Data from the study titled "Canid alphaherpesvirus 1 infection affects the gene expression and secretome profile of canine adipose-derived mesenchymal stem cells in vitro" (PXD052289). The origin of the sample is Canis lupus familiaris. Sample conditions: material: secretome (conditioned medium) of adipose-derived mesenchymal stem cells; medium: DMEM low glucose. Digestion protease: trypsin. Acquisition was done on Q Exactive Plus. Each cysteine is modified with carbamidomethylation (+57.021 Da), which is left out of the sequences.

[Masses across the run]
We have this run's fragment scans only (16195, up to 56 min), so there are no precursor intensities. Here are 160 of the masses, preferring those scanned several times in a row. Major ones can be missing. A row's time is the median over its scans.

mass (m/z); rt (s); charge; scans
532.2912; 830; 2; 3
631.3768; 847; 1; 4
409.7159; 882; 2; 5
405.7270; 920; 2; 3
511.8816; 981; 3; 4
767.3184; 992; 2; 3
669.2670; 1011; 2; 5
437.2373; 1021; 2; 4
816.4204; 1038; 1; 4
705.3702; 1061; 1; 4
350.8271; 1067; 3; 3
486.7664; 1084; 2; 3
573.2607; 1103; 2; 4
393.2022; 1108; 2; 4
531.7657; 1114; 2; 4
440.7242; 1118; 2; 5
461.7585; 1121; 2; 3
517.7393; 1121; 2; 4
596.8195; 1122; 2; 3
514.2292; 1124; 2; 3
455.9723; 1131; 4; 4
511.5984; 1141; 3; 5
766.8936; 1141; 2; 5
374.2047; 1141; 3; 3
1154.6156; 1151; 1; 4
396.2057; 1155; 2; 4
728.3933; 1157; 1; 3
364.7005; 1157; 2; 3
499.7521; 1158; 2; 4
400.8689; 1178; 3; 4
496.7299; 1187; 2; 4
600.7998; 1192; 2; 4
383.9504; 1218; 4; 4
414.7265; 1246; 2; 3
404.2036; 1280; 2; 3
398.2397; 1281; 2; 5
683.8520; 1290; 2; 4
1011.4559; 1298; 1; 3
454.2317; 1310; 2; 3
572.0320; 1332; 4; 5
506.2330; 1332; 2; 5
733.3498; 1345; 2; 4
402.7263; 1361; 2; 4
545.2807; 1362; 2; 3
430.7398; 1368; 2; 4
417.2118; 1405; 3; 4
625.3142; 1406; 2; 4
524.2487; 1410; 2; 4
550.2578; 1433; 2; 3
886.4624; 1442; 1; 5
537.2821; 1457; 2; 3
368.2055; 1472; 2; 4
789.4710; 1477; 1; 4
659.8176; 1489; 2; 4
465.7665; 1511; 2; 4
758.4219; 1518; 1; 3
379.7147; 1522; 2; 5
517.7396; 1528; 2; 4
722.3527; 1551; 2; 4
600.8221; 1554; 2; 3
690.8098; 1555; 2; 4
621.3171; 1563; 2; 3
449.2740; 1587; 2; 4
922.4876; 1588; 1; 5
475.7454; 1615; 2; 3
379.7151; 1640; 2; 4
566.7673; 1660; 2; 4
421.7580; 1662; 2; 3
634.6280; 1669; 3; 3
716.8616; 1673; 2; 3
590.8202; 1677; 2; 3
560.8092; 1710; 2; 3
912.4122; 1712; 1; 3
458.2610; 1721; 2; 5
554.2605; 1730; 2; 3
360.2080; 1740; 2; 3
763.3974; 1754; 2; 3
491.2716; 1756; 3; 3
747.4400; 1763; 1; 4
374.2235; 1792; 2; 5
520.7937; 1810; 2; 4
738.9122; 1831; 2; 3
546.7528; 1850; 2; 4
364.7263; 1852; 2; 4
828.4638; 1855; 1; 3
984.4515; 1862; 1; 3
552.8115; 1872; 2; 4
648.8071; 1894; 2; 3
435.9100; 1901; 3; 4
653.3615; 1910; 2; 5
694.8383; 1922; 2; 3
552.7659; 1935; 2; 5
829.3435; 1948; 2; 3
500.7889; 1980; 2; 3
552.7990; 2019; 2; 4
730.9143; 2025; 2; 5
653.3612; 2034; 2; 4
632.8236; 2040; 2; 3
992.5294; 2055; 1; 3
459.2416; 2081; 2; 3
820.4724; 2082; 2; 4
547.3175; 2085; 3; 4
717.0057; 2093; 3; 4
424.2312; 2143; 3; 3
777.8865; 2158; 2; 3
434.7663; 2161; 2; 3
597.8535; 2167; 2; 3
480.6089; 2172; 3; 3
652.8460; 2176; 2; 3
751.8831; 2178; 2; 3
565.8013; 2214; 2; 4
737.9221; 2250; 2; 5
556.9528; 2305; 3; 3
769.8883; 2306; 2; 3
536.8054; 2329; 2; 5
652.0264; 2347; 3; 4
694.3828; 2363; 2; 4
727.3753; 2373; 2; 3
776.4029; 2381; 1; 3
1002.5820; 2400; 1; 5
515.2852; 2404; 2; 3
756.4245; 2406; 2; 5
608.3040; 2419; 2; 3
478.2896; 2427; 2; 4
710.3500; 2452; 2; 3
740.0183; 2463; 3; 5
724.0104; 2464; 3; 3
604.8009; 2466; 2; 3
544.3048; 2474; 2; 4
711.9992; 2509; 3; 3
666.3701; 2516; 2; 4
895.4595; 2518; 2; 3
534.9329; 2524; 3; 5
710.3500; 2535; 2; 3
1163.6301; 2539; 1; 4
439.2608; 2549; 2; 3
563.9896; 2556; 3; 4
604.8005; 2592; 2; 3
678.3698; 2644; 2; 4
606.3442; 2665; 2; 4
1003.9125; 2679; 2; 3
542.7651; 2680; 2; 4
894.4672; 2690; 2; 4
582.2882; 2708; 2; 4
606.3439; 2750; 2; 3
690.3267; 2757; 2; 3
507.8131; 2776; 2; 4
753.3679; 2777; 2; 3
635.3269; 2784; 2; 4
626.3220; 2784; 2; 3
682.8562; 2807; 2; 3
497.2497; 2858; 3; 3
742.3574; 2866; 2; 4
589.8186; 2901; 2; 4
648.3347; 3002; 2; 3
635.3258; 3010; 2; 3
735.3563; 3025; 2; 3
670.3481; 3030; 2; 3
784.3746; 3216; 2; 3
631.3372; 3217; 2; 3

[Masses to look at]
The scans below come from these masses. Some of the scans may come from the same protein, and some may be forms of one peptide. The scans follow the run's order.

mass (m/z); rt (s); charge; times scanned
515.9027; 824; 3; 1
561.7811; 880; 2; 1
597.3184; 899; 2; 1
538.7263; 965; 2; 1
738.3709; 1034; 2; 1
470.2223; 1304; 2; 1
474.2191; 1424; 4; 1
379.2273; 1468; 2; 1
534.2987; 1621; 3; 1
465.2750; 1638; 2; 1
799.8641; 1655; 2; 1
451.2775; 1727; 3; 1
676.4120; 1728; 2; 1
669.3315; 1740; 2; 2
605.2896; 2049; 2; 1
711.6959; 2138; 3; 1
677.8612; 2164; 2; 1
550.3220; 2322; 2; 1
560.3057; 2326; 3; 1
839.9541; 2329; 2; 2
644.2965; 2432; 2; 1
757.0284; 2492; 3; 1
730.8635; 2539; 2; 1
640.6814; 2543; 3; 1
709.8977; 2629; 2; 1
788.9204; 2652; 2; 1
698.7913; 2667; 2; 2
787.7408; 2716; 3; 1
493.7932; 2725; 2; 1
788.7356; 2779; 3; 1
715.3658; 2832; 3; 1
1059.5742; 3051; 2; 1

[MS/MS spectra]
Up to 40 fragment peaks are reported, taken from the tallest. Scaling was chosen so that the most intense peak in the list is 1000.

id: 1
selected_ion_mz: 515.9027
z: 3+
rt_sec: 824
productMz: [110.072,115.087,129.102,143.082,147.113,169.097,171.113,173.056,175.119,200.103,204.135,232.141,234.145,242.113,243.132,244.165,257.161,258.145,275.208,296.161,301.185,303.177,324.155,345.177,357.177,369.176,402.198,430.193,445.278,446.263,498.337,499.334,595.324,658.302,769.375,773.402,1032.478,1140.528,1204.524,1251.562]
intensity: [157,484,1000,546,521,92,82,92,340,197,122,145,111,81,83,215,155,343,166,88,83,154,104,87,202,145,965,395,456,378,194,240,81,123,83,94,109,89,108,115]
Peptide call: AAAQGDGSTQHDLM(+15.99)K (90%)
From: Fatty acid synthase (A0A8C0RN63)
Peak labels:
110.072 imm. H
115.087 a2
129.102 y1-H2O
143.082 b2
147.113 y1
595.324 y5-CH4SO
769.375 y6-H2O
1032.478 y9
1140.528 y11-CH4SO
1204.524 y11

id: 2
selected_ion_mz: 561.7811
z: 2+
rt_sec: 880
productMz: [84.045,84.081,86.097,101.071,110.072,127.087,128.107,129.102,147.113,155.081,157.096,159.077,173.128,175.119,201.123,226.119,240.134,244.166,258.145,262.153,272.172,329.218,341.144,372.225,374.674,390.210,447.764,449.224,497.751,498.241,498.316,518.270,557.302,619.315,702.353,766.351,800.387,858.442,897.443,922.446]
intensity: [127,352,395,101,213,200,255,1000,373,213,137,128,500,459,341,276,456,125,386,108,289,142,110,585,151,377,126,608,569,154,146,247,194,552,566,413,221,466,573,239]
Peptide call: VTGVM(+15.99)TQGASR (99%)
From: Milk fat globule EGF and factor V/VIII domain containing (MFGE8, A0A8I3RT41)
Peak labels:
84.045 imm. Q-NH3
101.071 imm. Q
173.128 a2
175.119 y1
201.123 b2
240.134 b3-H2O
258.145 b3
262.153 y2
374.674 y7-H2O 2+
390.210 y4
518.270 y5
619.315 y6
702.353 y7-CH4SO
766.351 y7
858.442 y9-CH4SO
922.446 y9

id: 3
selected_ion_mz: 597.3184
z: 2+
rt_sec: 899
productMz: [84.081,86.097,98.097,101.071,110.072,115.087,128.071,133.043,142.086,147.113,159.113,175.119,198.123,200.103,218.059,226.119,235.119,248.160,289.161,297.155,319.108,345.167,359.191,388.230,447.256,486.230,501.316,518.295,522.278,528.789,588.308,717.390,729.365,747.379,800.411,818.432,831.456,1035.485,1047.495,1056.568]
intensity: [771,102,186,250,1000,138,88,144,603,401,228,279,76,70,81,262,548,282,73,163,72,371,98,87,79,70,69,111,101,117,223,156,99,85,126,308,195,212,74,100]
Peptide call: HPQALEAAQTK (99%)
From: Fatty acid synthase (A0A8C0RN63)
Peak labels:
84.081 imm. K-NH3
86.097 imm. L/I
101.071 imm. Q
110.072 imm. H
147.113 y1
198.123 internal-PQ-CO
200.103 internal-QA
226.119 internal-PQ
235.119 b2
248.160 y2
297.155 internal-PQA
345.167 b3-H2O
359.191 y3-NH3
447.256 y4
518.295 y5
528.789 y10 2+
588.308 parent-H2O 2+
729.365 b7-H2O
747.379 b7
800.411 b8-H2O
831.456 y8
1056.568 y10

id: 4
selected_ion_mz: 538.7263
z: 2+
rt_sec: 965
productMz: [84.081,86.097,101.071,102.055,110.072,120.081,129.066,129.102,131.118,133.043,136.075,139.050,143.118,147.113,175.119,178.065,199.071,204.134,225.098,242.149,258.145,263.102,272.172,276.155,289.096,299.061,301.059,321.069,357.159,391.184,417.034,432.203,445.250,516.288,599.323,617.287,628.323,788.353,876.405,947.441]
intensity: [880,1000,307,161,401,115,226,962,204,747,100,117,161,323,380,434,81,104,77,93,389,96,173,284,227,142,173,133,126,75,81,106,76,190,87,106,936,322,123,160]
Peptide call: GACCPVCPR (99%)
From: Lactoperoxidase (PXDN, A0A8C0S4L1)
Peak labels:
101.071 a2
129.066 b2
133.043 imm. C(cam)
175.119 y1
272.172 y2
289.096 b3
357.159 internal-CPV
432.203 y3
628.323 y5
788.353 y6

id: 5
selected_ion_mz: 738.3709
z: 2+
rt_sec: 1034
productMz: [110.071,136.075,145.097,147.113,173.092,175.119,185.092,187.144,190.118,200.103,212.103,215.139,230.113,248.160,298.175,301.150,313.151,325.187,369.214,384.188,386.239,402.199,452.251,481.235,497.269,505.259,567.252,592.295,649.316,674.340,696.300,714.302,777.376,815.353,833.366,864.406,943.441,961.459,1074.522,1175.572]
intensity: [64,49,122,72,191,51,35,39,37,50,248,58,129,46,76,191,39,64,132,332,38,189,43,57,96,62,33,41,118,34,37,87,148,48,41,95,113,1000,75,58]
Peptide call: TAQTLPSGAGSQETK (99%)
From: Serine/threonine-protein kinase OSR1 (OXSR1, A0A8P0NZQ8)
Peak labels:
145.097 a2
147.113 y1
173.092 b2
185.092 internal-PS
187.144 internal-TL-CO
200.103 internal-AQ
212.103 internal-QT-H2O
215.139 internal-TL
230.113 internal-QT
248.160 y2
298.175 internal-LPS
301.150 b3
313.151 internal-PSGA
384.188 b4-H2O
402.199 b4
481.235 y10 2+
497.269 b5-H2O
505.259 y4
592.295 y5
649.316 y6
777.376 y8
864.406 y9
943.441 y10-H2O
961.459 y10

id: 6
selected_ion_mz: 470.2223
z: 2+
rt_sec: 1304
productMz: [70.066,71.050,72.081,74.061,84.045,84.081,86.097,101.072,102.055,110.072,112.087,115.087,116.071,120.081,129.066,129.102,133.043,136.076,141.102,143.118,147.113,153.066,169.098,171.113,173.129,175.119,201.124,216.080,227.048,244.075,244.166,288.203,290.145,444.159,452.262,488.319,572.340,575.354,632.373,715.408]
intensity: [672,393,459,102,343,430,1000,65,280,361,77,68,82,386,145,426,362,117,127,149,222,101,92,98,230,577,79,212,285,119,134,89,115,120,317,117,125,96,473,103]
Peptide call: CM(+15.99)GSSLLR (85%)
From: Fatty acid synthase (A0A8C0RN63)
Peak labels:
86.097 imm. L/I
112.087 imm. R-NH3
133.043 a1
175.119 y1
244.075 b2-CH4SO
288.203 y2
488.319 y4
575.354 y5
632.373 y6
715.408 y7-CH4SO

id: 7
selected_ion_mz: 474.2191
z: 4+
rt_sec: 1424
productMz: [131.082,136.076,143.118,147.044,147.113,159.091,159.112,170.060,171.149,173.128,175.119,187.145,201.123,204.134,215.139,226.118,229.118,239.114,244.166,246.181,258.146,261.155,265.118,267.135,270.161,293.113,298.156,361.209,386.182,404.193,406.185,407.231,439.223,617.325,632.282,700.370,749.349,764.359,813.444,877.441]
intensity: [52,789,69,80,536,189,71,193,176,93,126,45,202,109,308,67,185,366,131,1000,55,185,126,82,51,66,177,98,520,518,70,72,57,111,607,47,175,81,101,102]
Peptide call: unassigned

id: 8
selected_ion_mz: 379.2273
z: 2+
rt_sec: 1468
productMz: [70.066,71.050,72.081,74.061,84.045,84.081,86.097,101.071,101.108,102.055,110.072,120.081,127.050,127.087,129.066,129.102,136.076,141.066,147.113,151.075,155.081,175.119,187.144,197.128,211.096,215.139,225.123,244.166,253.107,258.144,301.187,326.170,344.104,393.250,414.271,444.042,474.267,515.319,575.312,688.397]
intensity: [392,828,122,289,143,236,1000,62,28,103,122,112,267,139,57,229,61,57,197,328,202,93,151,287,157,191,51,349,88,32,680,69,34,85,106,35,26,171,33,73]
Peptide call: ELTIGPK (98%)
From: S100 calcium binding protein A8 (S100A8, A0A8P0PL10)
Peak labels:
70.066 imm. P
74.061 imm. T
84.045 imm. E-H2O
84.081 imm. K-NH3
86.097 imm. L/I
101.108 imm. K
102.055 a1
127.087 internal-GP-CO
129.102 y1-H2O
147.113 y1
155.081 internal-GP
215.139 a2
225.123 b2-H2O
244.166 y2
301.187 y3
326.170 b3-H2O
414.271 y4
515.319 y5

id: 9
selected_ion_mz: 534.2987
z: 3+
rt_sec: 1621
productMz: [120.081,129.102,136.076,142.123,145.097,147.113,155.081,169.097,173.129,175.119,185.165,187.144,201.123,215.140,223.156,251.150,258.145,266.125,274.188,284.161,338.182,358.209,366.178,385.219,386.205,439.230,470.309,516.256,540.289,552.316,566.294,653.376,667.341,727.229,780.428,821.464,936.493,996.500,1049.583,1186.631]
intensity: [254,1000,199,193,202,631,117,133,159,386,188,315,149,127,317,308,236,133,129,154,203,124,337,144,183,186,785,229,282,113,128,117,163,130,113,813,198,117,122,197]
Peptide call: ITSIHIDPALHQQK (99%)
From: Fatty acid synthase (A0A8C0RN63)
Peak labels:
129.102 y1-H2O
147.113 y1
187.144 a2
215.140 b2
258.145 y2-NH3
284.161 b3-H2O
338.182 internal-SIH
366.178 internal-HID
385.219 y3-H2O
386.205 y3-NH3
439.230 internal-TSIH
540.289 y4
552.316 b5
653.376 y5
780.428 b7
821.464 y7
936.493 y8
1049.583 y9
1186.631 y10

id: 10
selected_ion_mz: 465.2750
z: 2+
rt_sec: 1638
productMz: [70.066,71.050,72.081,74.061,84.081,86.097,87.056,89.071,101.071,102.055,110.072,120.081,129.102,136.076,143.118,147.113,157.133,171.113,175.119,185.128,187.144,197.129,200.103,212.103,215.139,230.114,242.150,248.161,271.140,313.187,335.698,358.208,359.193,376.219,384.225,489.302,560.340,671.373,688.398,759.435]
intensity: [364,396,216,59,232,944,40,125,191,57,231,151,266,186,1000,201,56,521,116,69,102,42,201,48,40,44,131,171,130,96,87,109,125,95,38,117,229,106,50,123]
Peptide call: GLAQALQTK (99%)
From: Fatty acid synthase (A0A8C0RN63)
Peak labels:
74.061 imm. T
84.081 imm. K-NH3
86.097 imm. L/I
101.071 imm. Q
129.102 y1-H2O
143.118 a2
147.113 y1
157.133 internal-LA-CO
171.113 b2
185.128 internal-LA
200.103 internal-AQ
212.103 internal-QT-H2O
230.114 internal-QT
242.150 b3
248.161 y2
271.140 internal-AQA
313.187 internal-LAQ
335.698 y6-H2O 2+
358.208 y3-H2O
359.193 y3-NH3
376.219 y3
384.225 internal-LAQA
489.302 y4
560.340 y5
671.373 y6-NH3
688.398 y6
759.435 y7

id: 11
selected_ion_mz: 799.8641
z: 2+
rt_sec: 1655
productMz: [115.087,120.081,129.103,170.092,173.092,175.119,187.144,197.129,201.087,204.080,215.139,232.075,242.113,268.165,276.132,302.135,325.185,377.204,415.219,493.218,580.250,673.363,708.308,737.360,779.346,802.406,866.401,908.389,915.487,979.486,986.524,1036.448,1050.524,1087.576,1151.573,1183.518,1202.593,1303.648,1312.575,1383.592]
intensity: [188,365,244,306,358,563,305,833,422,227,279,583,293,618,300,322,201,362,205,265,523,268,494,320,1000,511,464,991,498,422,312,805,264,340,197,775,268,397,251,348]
Peptide call: ACTDTALENM(+15.99)TSLR (98%)
From: Fatty acid synthase (A0A8C0RN63)
Peak labels:
175.119 y1
204.080 a2
232.075 b2
673.363 y6-CH4SO
737.360 y6
802.406 y7-CH4SO
866.401 y7
915.487 y8-CH4SO
979.486 y8
986.524 y9-CH4SO
1050.524 y9
1087.576 y10-CH4SO
1151.573 y10
1202.593 y11-CH4SO
1303.648 y12-CH4SO
Apparently also in the isolation window: LTAEFQEAQSSACR, charge 2, m/z 799.37; its peaks: b2 215.139, b4 415.219, y4 493.218, y5 580.250, y6 708.308, y7 779.346, y8 908.389, y9 1036.448, y10 1183.518, y12 1383.592

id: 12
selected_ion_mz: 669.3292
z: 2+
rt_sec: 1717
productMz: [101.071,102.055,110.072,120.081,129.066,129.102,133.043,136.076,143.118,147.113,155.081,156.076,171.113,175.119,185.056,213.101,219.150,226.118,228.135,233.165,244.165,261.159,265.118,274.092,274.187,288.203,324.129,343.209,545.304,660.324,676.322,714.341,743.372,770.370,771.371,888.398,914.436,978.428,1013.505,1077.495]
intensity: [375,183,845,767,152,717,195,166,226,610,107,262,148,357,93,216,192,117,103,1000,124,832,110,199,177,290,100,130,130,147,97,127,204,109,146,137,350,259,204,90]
Peptide call: IFVGNM(+15.99)DNNGLK (90%)
From: Milk fat globule EGF and factor V/VIII domain containing (MFGE8, A0A8I3RT41)
Peak labels:
120.081 imm. F
129.102 y1-H2O
147.113 y1
233.165 a2
261.159 b2
545.304 y5
660.324 y6
743.372 y7-CH4SO
914.436 y9-CH4SO
978.428 y9
1013.505 y10-CH4SO
1077.495 y10

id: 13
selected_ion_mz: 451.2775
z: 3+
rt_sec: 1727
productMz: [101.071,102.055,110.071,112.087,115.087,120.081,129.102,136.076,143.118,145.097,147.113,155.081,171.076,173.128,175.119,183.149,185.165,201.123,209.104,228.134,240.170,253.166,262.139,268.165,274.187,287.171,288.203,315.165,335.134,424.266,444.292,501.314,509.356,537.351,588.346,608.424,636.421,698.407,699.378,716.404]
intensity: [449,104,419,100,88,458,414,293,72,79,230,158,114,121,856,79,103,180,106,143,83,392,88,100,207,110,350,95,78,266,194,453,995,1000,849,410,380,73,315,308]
Peptide call: LRPGIVQSGGIVR (99%)
From: Basement membrane-specific heparan sulfate proteoglycan core protein (A0A8C0RWF7)
Peak labels:
101.071 imm. Q
112.087 imm. R-NH3
155.081 internal-PG
175.119 y1
228.134 internal-VQ
253.166 b2-NH3
268.165 internal-PGI
274.187 y2
315.165 internal-VQS
424.266 b4
444.292 y4
501.314 y5
509.356 a5
537.351 b5
588.346 y6
608.424 a6
636.421 b6
699.378 y7-NH3
716.404 y7

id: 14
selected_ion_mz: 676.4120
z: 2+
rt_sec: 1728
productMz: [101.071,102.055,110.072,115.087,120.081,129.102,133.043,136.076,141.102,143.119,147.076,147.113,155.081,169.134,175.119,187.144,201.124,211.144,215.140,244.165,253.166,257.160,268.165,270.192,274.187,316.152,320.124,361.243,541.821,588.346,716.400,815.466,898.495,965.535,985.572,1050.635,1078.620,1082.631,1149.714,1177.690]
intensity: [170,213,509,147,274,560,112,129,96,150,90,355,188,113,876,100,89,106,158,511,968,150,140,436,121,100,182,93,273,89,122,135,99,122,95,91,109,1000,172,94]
The same neutral mass as scan 13, at another charge and at about the same time. The peaks in common include that scan's y1, y2, y6 and y7.
Peptide call: LRPGIVQSGGIVR (99%)
From: Basement membrane-specific heparan sulfate proteoglycan core protein (A0A8C0RWF7)
Peak labels:
101.071 imm. Q
155.081 internal-PG
175.119 y1
253.166 b2-NH3
257.160 y2-NH3
268.165 internal-PGI
270.192 b2
274.187 y2
541.821 y11 2+
588.346 y6
716.400 y7
815.466 y8
965.535 b10
985.572 y10
1050.635 a11
1078.620 b11
1082.631 y11
1177.690 b12

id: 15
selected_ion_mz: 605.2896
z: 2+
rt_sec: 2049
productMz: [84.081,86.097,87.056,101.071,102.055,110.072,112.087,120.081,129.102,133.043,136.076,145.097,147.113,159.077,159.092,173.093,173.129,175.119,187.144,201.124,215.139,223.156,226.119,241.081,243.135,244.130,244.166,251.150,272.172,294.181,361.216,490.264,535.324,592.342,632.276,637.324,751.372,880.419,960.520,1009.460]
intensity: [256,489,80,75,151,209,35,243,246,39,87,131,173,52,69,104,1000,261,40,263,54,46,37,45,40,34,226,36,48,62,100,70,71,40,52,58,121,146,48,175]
Peptide call: SLEENFESVR (99%)
From: Nestin (NES, A0A8P0SL16)
Peak labels:
86.097 imm. L/I
87.056 imm. N
102.055 imm. E
112.087 imm. R-NH3
120.081 imm. F
173.129 a2
175.119 y1
201.124 b2
215.139 internal-LE-CO
243.135 internal-LE
361.216 y3
490.264 y4
637.324 y5
751.372 y6
880.419 y7
1009.460 y8

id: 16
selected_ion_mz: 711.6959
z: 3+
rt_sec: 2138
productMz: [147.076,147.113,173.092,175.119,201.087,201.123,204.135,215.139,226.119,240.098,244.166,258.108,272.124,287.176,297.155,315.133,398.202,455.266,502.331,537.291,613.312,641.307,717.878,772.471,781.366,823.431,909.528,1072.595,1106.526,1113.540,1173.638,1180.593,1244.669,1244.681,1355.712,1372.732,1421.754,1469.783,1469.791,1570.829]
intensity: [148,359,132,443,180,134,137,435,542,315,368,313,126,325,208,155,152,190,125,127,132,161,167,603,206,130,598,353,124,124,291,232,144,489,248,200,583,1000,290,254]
Peptide call: AAEQYTPQATYHGNVTLLR (99%)
From: Fatty acid synthase (A0A8C0RN63)
Peak labels:
173.092 internal-AT
175.119 y1
201.087 internal-AE
201.123 internal-VT
215.139 internal-TL
226.119 internal-PQ
240.098 internal-EQ-H2O
258.108 internal-EQ
272.124 b3
297.155 internal-PQA
398.202 internal-TPQA
455.266 y8 2+
502.331 y4
772.471 y7
909.528 y8
1072.595 y9
1173.638 y10
1244.669 y11
1355.712 y12-NH3
1372.732 y12
1469.783 y13
1570.829 y14

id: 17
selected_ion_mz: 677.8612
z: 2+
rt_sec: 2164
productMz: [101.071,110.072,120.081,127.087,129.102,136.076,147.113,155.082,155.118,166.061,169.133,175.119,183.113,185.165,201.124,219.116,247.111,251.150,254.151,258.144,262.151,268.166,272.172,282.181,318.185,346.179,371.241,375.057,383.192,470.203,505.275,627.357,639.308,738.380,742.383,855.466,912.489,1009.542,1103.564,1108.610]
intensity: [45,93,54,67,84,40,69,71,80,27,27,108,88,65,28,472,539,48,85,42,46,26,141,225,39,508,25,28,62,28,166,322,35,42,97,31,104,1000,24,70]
Peptide call: M(+15.99)VVPGLDGAQVPR (99%)
From: Fatty acid synthase (A0A8C0RN63)
Peak labels:
101.071 imm. Q
127.087 internal-PG-CO
155.082 internal-PG
175.119 y1
183.113 b2-CH4SO
219.116 a2
247.111 b2
254.151 internal-VPG
268.166 internal-PGL
272.172 y2
282.181 b3-CH4SO
318.185 a3
346.179 b3
371.241 y3
383.192 internal-PGLD
505.275 y10 2+
627.357 y6
742.383 y7
855.466 y8
912.489 y9
1009.542 y10
1108.610 y11

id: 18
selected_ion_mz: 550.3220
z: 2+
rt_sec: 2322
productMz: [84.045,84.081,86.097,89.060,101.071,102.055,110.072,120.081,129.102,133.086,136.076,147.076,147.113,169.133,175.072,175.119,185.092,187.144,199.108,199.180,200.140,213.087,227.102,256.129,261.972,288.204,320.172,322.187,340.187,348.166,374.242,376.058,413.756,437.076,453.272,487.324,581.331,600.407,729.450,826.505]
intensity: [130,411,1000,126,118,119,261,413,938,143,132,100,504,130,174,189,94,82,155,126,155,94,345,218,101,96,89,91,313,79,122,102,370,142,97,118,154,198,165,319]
Peptide call: SSVPELIQVK (99%)
From: Amino acid transporter (SLC1A5, K7ZSN9)
Peak labels:
84.045 imm. E-H2O
84.081 imm. K-NH3
86.097 imm. L/I
101.071 imm. Q
102.055 imm. E
129.102 y1-H2O
147.076 a2
147.113 y1
175.072 b2
256.129 b3-H2O
340.187 internal-PEL
374.242 y3
413.756 y7 2+
453.272 internal-PELI
487.324 y4
581.331 internal-PELIQ
600.407 y5
729.450 y6
826.505 y7

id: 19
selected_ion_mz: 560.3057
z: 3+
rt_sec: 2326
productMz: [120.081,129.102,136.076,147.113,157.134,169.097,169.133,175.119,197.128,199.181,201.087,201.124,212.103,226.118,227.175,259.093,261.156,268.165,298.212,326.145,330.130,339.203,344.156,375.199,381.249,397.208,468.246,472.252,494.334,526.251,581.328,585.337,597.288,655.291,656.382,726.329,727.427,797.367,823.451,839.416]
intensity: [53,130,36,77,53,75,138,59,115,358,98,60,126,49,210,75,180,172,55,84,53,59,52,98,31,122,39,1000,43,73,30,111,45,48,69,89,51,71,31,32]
Peptide call: LIAPVAEEEAAIPNNK (99%)
From: L-lactate dehydrogenase (LDHB, A0A8C0Z6I0)
Peak labels:
129.102 y1-H2O
147.113 y1
169.097 internal-AP
169.133 internal-PV-CO
197.128 internal-PV
199.181 a2
201.087 internal-AE
212.103 internal-PN
227.175 b2
259.093 internal-EE
261.156 y2
268.165 internal-APV
298.212 b3
326.145 internal-PNN
330.130 internal-AEE
339.203 internal-APVA
375.199 y3
381.249 internal-IAPV
397.208 internal-PVAE
472.252 y4
494.334 b5
526.251 internal-PVAEE
585.337 y5
655.291 internal-PVAEEE
823.451 b8

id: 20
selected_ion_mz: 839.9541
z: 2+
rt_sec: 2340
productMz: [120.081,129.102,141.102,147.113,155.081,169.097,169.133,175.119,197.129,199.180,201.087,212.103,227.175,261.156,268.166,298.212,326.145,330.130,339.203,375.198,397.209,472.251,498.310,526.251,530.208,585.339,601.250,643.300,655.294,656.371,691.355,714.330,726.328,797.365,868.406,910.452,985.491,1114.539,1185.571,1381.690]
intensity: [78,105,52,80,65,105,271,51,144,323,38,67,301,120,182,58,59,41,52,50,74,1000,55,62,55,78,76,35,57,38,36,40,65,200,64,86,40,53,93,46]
Same neutral mass as scan 19, at another charge and at about the same time. Shared peaks include that scan's b2, b3, y1, y2, y3, y4 and y5.
Peptide call: LIAPVAEEEAAIPNNK (99%)
From: L-lactate dehydrogenase (LDHB, A0A8C0Z6I0)
Peak labels:
129.102 y1-H2O
141.102 internal-AP-CO
147.113 y1
169.097 internal-AP
169.133 internal-PV-CO
197.129 internal-PV
199.180 a2
201.087 internal-AE
212.103 internal-PN
227.175 b2
261.156 y2
268.166 internal-APV
298.212 b3
326.145 internal-PNN
330.130 internal-AEE
339.203 internal-APVA
375.198 y3
397.209 internal-PVAE
472.251 y4
526.251 internal-PVAEE
585.339 y5
655.294 internal-PVAEEE
656.371 y6
691.355 y13 2+
985.491 y9
1114.539 y10
1185.571 y11
1381.690 y13

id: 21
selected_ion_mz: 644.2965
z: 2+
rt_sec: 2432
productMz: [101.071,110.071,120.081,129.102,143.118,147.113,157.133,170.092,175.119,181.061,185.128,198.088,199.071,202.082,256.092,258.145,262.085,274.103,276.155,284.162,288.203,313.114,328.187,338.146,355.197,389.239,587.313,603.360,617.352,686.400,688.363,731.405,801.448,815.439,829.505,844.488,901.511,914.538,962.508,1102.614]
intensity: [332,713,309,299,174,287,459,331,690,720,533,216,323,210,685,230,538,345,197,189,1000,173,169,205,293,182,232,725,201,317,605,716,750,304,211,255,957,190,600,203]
Peptide call: NM(+15.99)FEM(+15.99)PFLAR (90%)
From: Milk fat globule EGF and factor V/VIII domain containing (MFGE8, A0A8I3RT41)
Peak labels:
120.081 imm. F
175.119 y1
198.088 b2-CH4SO
262.085 b2
603.360 y5
686.400 y6-CH4SO
815.439 y7-CH4SO
962.508 y8-CH4SO
Apparently also in the isolation window: IASTILTSPDLR, charge 2, m/z 643.87; its peaks: b2 185.128, y2 288.203, y5 587.313, y6 688.363, y7 801.448, y10 1102.614

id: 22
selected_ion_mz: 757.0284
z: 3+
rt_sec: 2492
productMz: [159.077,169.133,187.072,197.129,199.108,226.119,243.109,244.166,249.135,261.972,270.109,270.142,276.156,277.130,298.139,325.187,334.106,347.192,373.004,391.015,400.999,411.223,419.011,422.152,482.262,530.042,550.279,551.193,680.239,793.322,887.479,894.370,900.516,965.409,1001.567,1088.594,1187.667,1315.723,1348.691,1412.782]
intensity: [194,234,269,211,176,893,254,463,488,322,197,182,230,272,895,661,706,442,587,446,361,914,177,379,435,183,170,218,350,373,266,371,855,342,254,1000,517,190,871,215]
Peptide call: DAM(+15.99)LENQTPEFFQDVNKPK as its M+2 isotope (60%)
From: Fatty acid synthase (A0A8C0RN63), if the peptide is right
Peak labels:
159.077 a2
187.072 b2
244.166 y2
270.109 b3-CH4SO
334.106 b3
1348.691 y11

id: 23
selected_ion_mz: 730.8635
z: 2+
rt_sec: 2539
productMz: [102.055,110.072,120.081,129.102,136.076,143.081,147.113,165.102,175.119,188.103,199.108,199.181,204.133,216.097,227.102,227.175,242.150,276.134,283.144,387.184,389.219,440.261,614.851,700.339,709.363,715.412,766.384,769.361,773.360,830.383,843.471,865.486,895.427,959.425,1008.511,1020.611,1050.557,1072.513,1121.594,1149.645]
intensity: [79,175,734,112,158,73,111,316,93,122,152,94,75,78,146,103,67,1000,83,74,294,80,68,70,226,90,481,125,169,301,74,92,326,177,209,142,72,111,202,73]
Peptide call: FQLLEGPPEAM(+15.99)GR (99%)
From: Rab GDP dissociation inhibitor alpha (GDI1, O97555)
Peak labels:
102.055 imm. E
120.081 imm. F
175.119 y1
199.108 internal-PE-CO
199.181 internal-LL-CO
227.102 internal-PE
227.175 internal-LL
242.150 internal-QL
276.134 b2
387.184 y7 2+
389.219 b3
709.363 y7-CH4SO
766.384 y8-CH4SO
773.360 y7
830.383 y8
895.427 y9-CH4SO
959.425 y9
1008.511 y10-CH4SO
1072.513 y10
1121.594 y11-CH4SO

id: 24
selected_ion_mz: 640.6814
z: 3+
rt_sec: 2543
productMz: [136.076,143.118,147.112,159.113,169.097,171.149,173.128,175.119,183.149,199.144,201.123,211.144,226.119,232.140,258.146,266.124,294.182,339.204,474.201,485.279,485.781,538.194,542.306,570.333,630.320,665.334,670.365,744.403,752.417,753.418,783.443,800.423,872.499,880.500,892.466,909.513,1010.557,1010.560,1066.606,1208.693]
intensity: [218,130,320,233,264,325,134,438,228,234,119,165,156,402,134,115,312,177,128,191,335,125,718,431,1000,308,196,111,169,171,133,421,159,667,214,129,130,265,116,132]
Peptide call: HQTLQGLNFPLQPAAQR as its M+1 isotope (99%)
From: Twinfilin actin binding protein 2 (A0A8C0TEM0)
Peak labels:
175.119 y1
266.124 b2
339.204 internal-PLQ
542.306 y5
665.334 b6
670.365 y6
783.443 y7
800.423 b15-NH3 2+
880.500 y8
892.466 b8
1010.557 y9-NH3

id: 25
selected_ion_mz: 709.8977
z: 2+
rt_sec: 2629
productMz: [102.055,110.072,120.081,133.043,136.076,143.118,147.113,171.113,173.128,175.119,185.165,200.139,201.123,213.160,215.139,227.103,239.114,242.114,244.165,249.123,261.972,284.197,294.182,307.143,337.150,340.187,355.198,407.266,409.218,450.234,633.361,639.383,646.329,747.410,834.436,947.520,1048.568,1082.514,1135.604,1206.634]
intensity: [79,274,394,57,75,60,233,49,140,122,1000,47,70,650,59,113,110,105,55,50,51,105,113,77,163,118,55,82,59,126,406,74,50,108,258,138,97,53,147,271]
Peptide call: IVASTLSNPELFK (99%)
From: Aspartate aminotransferase (A0A8C0RP01)
Peak labels:
102.055 imm. E
120.081 imm. F
143.118 internal-VA-CO
147.113 y1
171.113 internal-VA
173.128 internal-LS-CO
185.165 a2
201.123 internal-LS
213.160 b2
215.139 internal-TL
227.103 internal-PE
284.197 b3
294.182 y2
340.187 internal-PEL
407.266 y3
633.361 y5
747.410 y6
834.436 y7
947.520 y8
1048.568 y9
1135.604 y10
1206.634 y11

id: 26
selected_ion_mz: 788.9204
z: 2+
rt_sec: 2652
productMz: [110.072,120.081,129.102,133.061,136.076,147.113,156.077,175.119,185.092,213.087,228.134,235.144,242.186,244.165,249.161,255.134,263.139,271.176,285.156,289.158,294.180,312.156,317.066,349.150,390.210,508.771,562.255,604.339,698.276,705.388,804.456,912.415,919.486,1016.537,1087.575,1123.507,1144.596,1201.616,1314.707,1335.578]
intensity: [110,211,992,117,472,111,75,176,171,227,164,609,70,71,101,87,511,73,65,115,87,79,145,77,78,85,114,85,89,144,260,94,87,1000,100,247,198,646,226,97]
Peptide call: VYIGGAPDVTTLTGGR (99%)
From: Basement membrane-specific heparan sulfate proteoglycan core protein (A0A8C0RWF7)
Peak labels:
136.076 imm. Y
175.119 y1
185.092 internal-PD-CO
213.087 internal-PD
228.134 internal-IGG
235.144 a2
263.139 b2
289.158 y3
312.156 internal-PDV
390.210 y4
508.771 y10 2+
604.339 y6
705.388 y7
804.456 y8
919.486 y9
1016.537 y10
1087.575 y11
1144.596 y12
1201.616 y13
1314.707 y14

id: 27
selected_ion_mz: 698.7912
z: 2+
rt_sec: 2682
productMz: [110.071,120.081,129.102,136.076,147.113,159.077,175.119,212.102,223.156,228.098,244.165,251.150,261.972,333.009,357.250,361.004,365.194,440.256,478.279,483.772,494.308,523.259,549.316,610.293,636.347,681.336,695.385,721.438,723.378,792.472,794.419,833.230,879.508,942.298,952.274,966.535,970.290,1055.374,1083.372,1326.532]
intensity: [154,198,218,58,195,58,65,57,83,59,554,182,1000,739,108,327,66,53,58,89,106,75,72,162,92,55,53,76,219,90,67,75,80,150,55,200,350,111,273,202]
Peptide call: unidentified

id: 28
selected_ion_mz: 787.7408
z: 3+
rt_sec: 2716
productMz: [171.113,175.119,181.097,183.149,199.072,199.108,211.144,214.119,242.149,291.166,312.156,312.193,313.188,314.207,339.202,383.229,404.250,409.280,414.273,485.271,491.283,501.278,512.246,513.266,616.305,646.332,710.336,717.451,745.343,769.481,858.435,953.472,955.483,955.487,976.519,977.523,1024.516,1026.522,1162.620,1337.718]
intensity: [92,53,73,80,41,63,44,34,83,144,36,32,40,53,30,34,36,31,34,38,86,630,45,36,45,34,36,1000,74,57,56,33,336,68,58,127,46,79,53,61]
Peptide call: GLAAAEPTANGAPTLAPLEDPGATR (99%)
From: Amino acid transporter (SLC1A5, K7ZSN9)
Peak labels:
171.113 b2
175.119 y1
181.097 internal-PT-H2O
183.149 internal-PL-CO
199.108 internal-PT
211.144 internal-PL
214.119 internal-AAA
242.149 b3
312.193 internal-PTL
313.188 b4
383.229 internal-APTL
485.271 a6
501.278 y5
512.246 internal-PTANGA
513.266 b6
616.305 y6
745.343 y7
858.435 y8
953.472 b11
955.483 y9
1024.516 b12
1026.522 y10
1337.718 y13

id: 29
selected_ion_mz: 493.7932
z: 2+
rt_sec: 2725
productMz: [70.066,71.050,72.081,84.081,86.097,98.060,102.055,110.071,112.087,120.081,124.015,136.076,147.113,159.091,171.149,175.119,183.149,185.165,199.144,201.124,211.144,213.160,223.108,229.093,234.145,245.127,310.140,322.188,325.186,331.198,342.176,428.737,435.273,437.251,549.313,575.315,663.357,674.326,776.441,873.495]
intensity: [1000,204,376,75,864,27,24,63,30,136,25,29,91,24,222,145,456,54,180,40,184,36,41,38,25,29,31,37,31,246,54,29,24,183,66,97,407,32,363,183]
Peptide call: IPLNNIFR (99%)
From: Lysosome-associated membrane glycoprotein 2 (LAMP2, A0A8C0SUH7)
Peak labels:
70.066 imm. P
86.097 imm. L/I
112.087 imm. R-NH3
120.081 imm. F
175.119 y1
183.149 a2
211.144 b2
229.093 internal-NN
322.188 y2
325.186 internal-PLN
342.176 internal-LNN
428.737 y7-NH3 2+
435.273 y3
437.251 y7 2+
549.313 y4
663.357 y5
776.441 y6
873.495 y7

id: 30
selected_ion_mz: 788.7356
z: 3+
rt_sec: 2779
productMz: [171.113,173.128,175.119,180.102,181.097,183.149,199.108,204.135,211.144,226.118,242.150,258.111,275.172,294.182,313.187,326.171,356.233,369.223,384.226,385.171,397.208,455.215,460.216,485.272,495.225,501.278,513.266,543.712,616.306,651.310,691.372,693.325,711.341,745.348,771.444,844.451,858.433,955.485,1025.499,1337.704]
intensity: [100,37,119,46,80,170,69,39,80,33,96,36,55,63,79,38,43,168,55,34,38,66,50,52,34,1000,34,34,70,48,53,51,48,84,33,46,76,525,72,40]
Peptide call: GLAAAEPTAN(+0.98)GAPTLAPLEDPGATR as its M+2 isotope (90%)
From: Amino acid transporter (SLC1A5, K7ZSN9)
Peak labels:
171.113 b2
175.119 y1
181.097 internal-PT-H2O
183.149 internal-PL-CO
199.108 internal-PT
211.144 internal-PL
226.118 internal-GAP
242.150 b3
313.187 b4
384.226 b5
385.171 internal-PTAN(+0.98)
455.215 internal-PLED
485.272 a6
501.278 y5
513.266 b6
616.306 y6
745.348 y7
858.433 y8
955.485 y9
1025.499 b12
1337.704 y13

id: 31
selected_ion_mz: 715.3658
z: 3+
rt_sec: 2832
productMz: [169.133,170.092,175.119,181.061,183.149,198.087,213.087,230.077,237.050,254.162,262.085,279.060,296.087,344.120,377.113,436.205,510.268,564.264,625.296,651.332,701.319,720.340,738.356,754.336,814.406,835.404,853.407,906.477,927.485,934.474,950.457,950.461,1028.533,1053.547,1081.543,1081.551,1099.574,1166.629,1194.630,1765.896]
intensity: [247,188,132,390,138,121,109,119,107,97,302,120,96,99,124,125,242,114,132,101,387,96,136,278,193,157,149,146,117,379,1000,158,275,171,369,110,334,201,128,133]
Peptide call: RPGPQDSPVFLPVEDTSFR (99%)
From: Fatty acid synthase (A0A8C0RN63)
Peak labels:
175.119 y1
254.162 b2
510.268 y4
625.296 y5
651.332 b6
720.340 b7-H2O
738.356 b7
754.336 y6
835.404 b8
853.407 y7
906.477 a9
934.474 b9
950.457 y8
1053.547 a10
1081.543 b10
1166.629 a11
1194.630 b11

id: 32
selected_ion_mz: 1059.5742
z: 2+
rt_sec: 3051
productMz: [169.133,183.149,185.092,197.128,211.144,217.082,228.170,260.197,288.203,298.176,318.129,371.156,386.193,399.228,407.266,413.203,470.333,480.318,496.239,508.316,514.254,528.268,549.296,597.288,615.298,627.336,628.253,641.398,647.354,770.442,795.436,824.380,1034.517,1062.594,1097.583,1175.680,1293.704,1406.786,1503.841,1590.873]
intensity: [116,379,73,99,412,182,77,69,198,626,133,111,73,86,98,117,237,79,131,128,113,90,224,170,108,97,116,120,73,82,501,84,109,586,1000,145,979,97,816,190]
Peptide call: SETPLSPLPVPTEEGNPLLK (99%)
From: Amino acid transporter (SLC1A5, K7ZSN9)
Peak labels:
169.133 internal-PV-CO
183.149 internal-PL-CO
185.092 internal-SP
197.128 internal-PV
211.144 internal-PL
217.082 b2
260.197 y2
298.176 internal-PLS
318.129 b3
407.266 internal-PLPV
470.333 y4
508.316 internal-PLSPL
528.268 b5
549.296 y10 2+
597.288 b6-H2O
615.298 b6
628.253 internal-PTEEGN
641.398 y6
647.354 y12 2+
770.442 y7
1097.583 y10
1293.704 y12
1406.786 y13
1503.841 y14
1590.873 y15

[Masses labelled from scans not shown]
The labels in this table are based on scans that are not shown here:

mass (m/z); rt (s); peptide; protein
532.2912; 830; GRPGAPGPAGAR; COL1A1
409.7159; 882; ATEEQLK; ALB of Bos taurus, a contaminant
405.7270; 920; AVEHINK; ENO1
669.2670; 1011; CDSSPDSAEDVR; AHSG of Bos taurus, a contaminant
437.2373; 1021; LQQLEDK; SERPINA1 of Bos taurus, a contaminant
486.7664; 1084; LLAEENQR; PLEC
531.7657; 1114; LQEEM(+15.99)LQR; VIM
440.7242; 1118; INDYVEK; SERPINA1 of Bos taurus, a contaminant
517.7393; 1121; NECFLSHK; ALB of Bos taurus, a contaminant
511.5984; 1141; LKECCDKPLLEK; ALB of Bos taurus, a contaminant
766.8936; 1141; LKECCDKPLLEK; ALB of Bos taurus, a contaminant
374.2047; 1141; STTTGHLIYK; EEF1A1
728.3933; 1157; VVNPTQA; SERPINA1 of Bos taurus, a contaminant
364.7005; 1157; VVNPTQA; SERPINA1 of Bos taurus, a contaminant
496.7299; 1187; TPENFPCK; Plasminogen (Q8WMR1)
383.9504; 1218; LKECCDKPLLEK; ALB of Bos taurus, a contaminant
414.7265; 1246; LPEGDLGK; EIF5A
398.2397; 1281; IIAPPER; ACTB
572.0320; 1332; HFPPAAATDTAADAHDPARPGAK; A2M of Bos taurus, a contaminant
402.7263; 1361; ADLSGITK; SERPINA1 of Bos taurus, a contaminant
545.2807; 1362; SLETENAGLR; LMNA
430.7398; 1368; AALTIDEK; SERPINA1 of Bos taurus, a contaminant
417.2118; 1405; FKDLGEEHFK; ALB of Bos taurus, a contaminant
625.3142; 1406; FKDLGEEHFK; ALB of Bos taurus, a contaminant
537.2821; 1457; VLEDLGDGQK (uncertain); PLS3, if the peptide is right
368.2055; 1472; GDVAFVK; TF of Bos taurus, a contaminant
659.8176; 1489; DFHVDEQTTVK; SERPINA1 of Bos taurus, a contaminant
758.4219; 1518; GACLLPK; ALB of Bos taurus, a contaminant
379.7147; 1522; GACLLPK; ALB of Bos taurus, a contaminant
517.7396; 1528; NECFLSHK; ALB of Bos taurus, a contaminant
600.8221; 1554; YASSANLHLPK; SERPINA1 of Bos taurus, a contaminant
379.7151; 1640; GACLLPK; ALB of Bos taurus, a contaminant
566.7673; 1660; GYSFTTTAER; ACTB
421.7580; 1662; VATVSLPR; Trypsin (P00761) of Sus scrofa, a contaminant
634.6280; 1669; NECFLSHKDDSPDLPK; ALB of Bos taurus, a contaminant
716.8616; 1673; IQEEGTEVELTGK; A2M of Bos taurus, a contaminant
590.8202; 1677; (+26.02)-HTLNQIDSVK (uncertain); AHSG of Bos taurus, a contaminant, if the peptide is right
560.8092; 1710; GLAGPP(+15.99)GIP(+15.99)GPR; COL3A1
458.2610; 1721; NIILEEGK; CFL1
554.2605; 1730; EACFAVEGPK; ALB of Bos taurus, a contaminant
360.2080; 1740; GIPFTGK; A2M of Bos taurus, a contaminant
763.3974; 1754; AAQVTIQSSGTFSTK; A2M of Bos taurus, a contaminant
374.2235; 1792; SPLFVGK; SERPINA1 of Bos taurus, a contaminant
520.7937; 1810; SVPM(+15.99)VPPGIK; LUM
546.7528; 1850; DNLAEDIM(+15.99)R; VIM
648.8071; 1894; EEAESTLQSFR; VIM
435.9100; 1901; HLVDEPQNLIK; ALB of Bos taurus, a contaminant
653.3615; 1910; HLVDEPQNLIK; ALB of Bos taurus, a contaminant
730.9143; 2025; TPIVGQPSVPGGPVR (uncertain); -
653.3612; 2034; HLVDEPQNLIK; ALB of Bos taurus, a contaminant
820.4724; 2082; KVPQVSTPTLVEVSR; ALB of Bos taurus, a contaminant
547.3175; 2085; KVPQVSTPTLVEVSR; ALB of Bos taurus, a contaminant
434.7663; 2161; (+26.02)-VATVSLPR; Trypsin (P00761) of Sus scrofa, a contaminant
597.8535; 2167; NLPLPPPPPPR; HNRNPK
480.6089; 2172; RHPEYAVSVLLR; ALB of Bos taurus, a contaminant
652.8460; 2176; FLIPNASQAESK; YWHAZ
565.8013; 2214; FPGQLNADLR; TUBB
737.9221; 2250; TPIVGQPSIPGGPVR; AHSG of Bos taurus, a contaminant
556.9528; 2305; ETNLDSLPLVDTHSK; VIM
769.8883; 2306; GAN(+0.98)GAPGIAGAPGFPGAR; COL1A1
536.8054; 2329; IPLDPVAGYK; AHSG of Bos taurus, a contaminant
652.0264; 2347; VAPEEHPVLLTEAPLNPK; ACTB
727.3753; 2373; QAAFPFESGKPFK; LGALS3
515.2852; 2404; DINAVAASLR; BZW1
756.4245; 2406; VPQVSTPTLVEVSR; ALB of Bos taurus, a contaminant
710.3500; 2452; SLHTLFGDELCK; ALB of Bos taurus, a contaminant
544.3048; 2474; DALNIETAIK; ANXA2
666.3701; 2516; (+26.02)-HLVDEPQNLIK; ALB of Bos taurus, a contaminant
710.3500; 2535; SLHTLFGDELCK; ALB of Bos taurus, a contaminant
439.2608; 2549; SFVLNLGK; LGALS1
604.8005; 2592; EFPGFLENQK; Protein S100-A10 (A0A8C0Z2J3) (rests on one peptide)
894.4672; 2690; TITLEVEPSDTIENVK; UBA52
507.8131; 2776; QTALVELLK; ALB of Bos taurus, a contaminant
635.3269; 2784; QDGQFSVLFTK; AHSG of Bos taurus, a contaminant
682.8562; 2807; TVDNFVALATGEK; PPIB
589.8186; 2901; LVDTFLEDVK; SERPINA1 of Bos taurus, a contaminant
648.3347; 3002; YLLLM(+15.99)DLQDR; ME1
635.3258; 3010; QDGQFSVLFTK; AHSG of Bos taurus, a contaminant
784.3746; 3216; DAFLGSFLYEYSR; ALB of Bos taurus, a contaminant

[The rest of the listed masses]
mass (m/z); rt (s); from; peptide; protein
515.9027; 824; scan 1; AAAQGDGSTQHDLM(+15.99)K; Fatty acid synthase (A0A8C0RN63)
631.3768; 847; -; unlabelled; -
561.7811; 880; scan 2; VTGVM(+15.99)TQGASR; MFGE8
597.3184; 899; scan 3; HPQALEAAQTK; Fatty acid synthase (A0A8C0RN63)
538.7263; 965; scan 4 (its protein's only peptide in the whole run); GACCPVCPR; PXDN (rests on one peptide)
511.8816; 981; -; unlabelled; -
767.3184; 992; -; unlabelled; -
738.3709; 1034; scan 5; TAQTLPSGAGSQETK; OXSR1
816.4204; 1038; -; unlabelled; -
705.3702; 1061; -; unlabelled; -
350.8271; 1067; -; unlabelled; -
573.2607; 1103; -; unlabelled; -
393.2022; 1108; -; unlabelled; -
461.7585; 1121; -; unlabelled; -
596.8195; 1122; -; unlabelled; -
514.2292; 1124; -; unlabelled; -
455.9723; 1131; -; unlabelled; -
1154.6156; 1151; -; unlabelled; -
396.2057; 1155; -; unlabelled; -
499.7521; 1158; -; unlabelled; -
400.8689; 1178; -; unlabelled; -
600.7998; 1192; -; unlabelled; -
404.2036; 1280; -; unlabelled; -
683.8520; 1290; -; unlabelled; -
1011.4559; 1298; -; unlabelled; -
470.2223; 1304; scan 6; CM(+15.99)GSSLLR; Fatty acid synthase (A0A8C0RN63)
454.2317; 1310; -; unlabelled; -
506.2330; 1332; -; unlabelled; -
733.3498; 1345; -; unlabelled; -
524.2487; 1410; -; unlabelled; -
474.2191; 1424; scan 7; unlabelled; -
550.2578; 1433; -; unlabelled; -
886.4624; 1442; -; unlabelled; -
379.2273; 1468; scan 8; ELTIGPK; S100A8
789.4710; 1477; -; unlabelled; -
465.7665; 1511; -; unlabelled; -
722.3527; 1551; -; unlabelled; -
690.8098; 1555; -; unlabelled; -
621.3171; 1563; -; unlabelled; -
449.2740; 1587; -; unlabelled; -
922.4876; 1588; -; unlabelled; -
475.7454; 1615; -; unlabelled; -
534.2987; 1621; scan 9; ITSIHIDPALHQQK; Fatty acid synthase (A0A8C0RN63)
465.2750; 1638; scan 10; GLAQALQTK; Fatty acid synthase (A0A8C0RN63)
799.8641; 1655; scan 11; ACTDTALENM(+15.99)TSLR; Fatty acid synthase (A0A8C0RN63)
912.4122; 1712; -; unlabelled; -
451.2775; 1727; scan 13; LRPGIVQSGGIVR; Basement membrane-specific heparan sulfate proteoglycan core protein (A0A8C0RWF7)
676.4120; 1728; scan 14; LRPGIVQSGGIVR; Basement membrane-specific heparan sulfate proteoglycan core protein (A0A8C0RWF7)
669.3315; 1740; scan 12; IFVGNM(+15.99)DNNGLK; MFGE8
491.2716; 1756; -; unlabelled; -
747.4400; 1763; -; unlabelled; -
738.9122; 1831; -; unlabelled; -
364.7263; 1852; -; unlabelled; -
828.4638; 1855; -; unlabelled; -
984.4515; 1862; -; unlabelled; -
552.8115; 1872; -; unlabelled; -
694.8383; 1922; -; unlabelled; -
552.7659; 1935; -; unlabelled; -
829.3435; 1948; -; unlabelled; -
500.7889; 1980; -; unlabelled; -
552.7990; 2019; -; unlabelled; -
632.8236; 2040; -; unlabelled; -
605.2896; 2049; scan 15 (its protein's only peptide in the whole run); SLEENFESVR; NES (rests on one peptide)
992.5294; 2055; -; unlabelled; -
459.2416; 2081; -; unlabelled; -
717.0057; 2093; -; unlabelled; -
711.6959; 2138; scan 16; AAEQYTPQATYHGNVTLLR; Fatty acid synthase (A0A8C0RN63)
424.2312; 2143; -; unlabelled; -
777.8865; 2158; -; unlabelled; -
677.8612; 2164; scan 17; M(+15.99)VVPGLDGAQVPR; Fatty acid synthase (A0A8C0RN63)
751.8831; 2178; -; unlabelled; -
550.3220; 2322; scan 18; SSVPELIQVK; SLC1A5
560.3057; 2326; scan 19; LIAPVAEEEAAIPNNK; LDHB
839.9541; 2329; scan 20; LIAPVAEEEAAIPNNK; LDHB
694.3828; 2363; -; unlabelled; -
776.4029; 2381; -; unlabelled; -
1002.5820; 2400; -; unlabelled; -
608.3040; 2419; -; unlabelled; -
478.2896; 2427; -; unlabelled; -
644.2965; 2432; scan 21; NM(+15.99)FEM(+15.99)PFLAR; MFGE8
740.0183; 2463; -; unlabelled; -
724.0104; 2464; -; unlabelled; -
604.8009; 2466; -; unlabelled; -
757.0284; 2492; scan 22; DAM(+15.99)LENQTPEFFQDVNKPK as its M+2 isotope (uncertain); Fatty acid synthase (A0A8C0RN63), if the peptide is right
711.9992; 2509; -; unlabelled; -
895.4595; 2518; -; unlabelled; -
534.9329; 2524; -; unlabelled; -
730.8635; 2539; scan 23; FQLLEGPPEAM(+15.99)GR; GDI1
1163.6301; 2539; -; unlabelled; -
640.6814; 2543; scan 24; HQTLQGLNFPLQPAAQR as its M+1 isotope; Twinfilin actin binding protein 2 (A0A8C0TEM0)
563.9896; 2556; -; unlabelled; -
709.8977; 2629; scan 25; IVASTLSNPELFK; Aspartate aminotransferase (A0A8C0RP01)
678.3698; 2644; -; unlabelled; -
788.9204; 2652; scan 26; VYIGGAPDVTTLTGGR; Basement membrane-specific heparan sulfate proteoglycan core protein (A0A8C0RWF7)
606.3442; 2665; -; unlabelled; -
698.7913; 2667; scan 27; unlabelled; -
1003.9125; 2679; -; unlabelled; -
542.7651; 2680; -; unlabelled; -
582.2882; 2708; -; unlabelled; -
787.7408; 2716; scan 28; GLAAAEPTANGAPTLAPLEDPGATR; SLC1A5
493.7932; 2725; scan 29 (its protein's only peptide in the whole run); IPLNNIFR; LAMP2 (rests on one peptide)
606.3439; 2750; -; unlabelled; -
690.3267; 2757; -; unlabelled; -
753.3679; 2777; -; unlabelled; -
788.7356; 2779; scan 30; GLAAAEPTAN(+0.98)GAPTLAPLEDPGATR as its M+2 isotope; SLC1A5
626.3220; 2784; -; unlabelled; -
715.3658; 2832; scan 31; RPGPQDSPVFLPVEDTSFR; Fatty acid synthase (A0A8C0RN63)
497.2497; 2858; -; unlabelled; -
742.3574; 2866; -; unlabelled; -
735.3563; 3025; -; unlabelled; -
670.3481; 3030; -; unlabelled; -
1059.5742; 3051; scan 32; SETPLSPLPVPTEEGNPLLK; SLC1A5
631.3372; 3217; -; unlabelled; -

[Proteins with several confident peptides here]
- Scans 1, 3, 6, 9, 10, 11, 16, 17 and 31: 9 peptides of Fatty acid synthase (A0A8C0RN63). These scans cover residues 703-710, 1258-1271, 1349-1357, 1365-1377, 1432-1445, 1482-1492, 1618-1636, 2328-2342 and 2643-2661 of its 2725 residues. Scan 22 may belong here too.
- Scans 2, 12 and 21: 3 peptides of Milk fat globule EGF and factor V/VIII domain containing (MFGE8, A0A8I3RT41). These scans cover residues 226-236, 270-281 and 445-454 of its 476 residues.
- Scans 13, 14 and 26: 2 peptides of Basement membrane-specific heparan sulfate proteoglycan core protein (A0A8C0RWF7). These scans cover residues 3216-3228 and 4015-4030 of its 4074 residues.
- Scans 18, 28, 30 and 32: 3 peptides of Amino acid transporter (SLC1A5, K7ZSN9). These scans cover residues 12-36 and 497-526 of its 544 residues.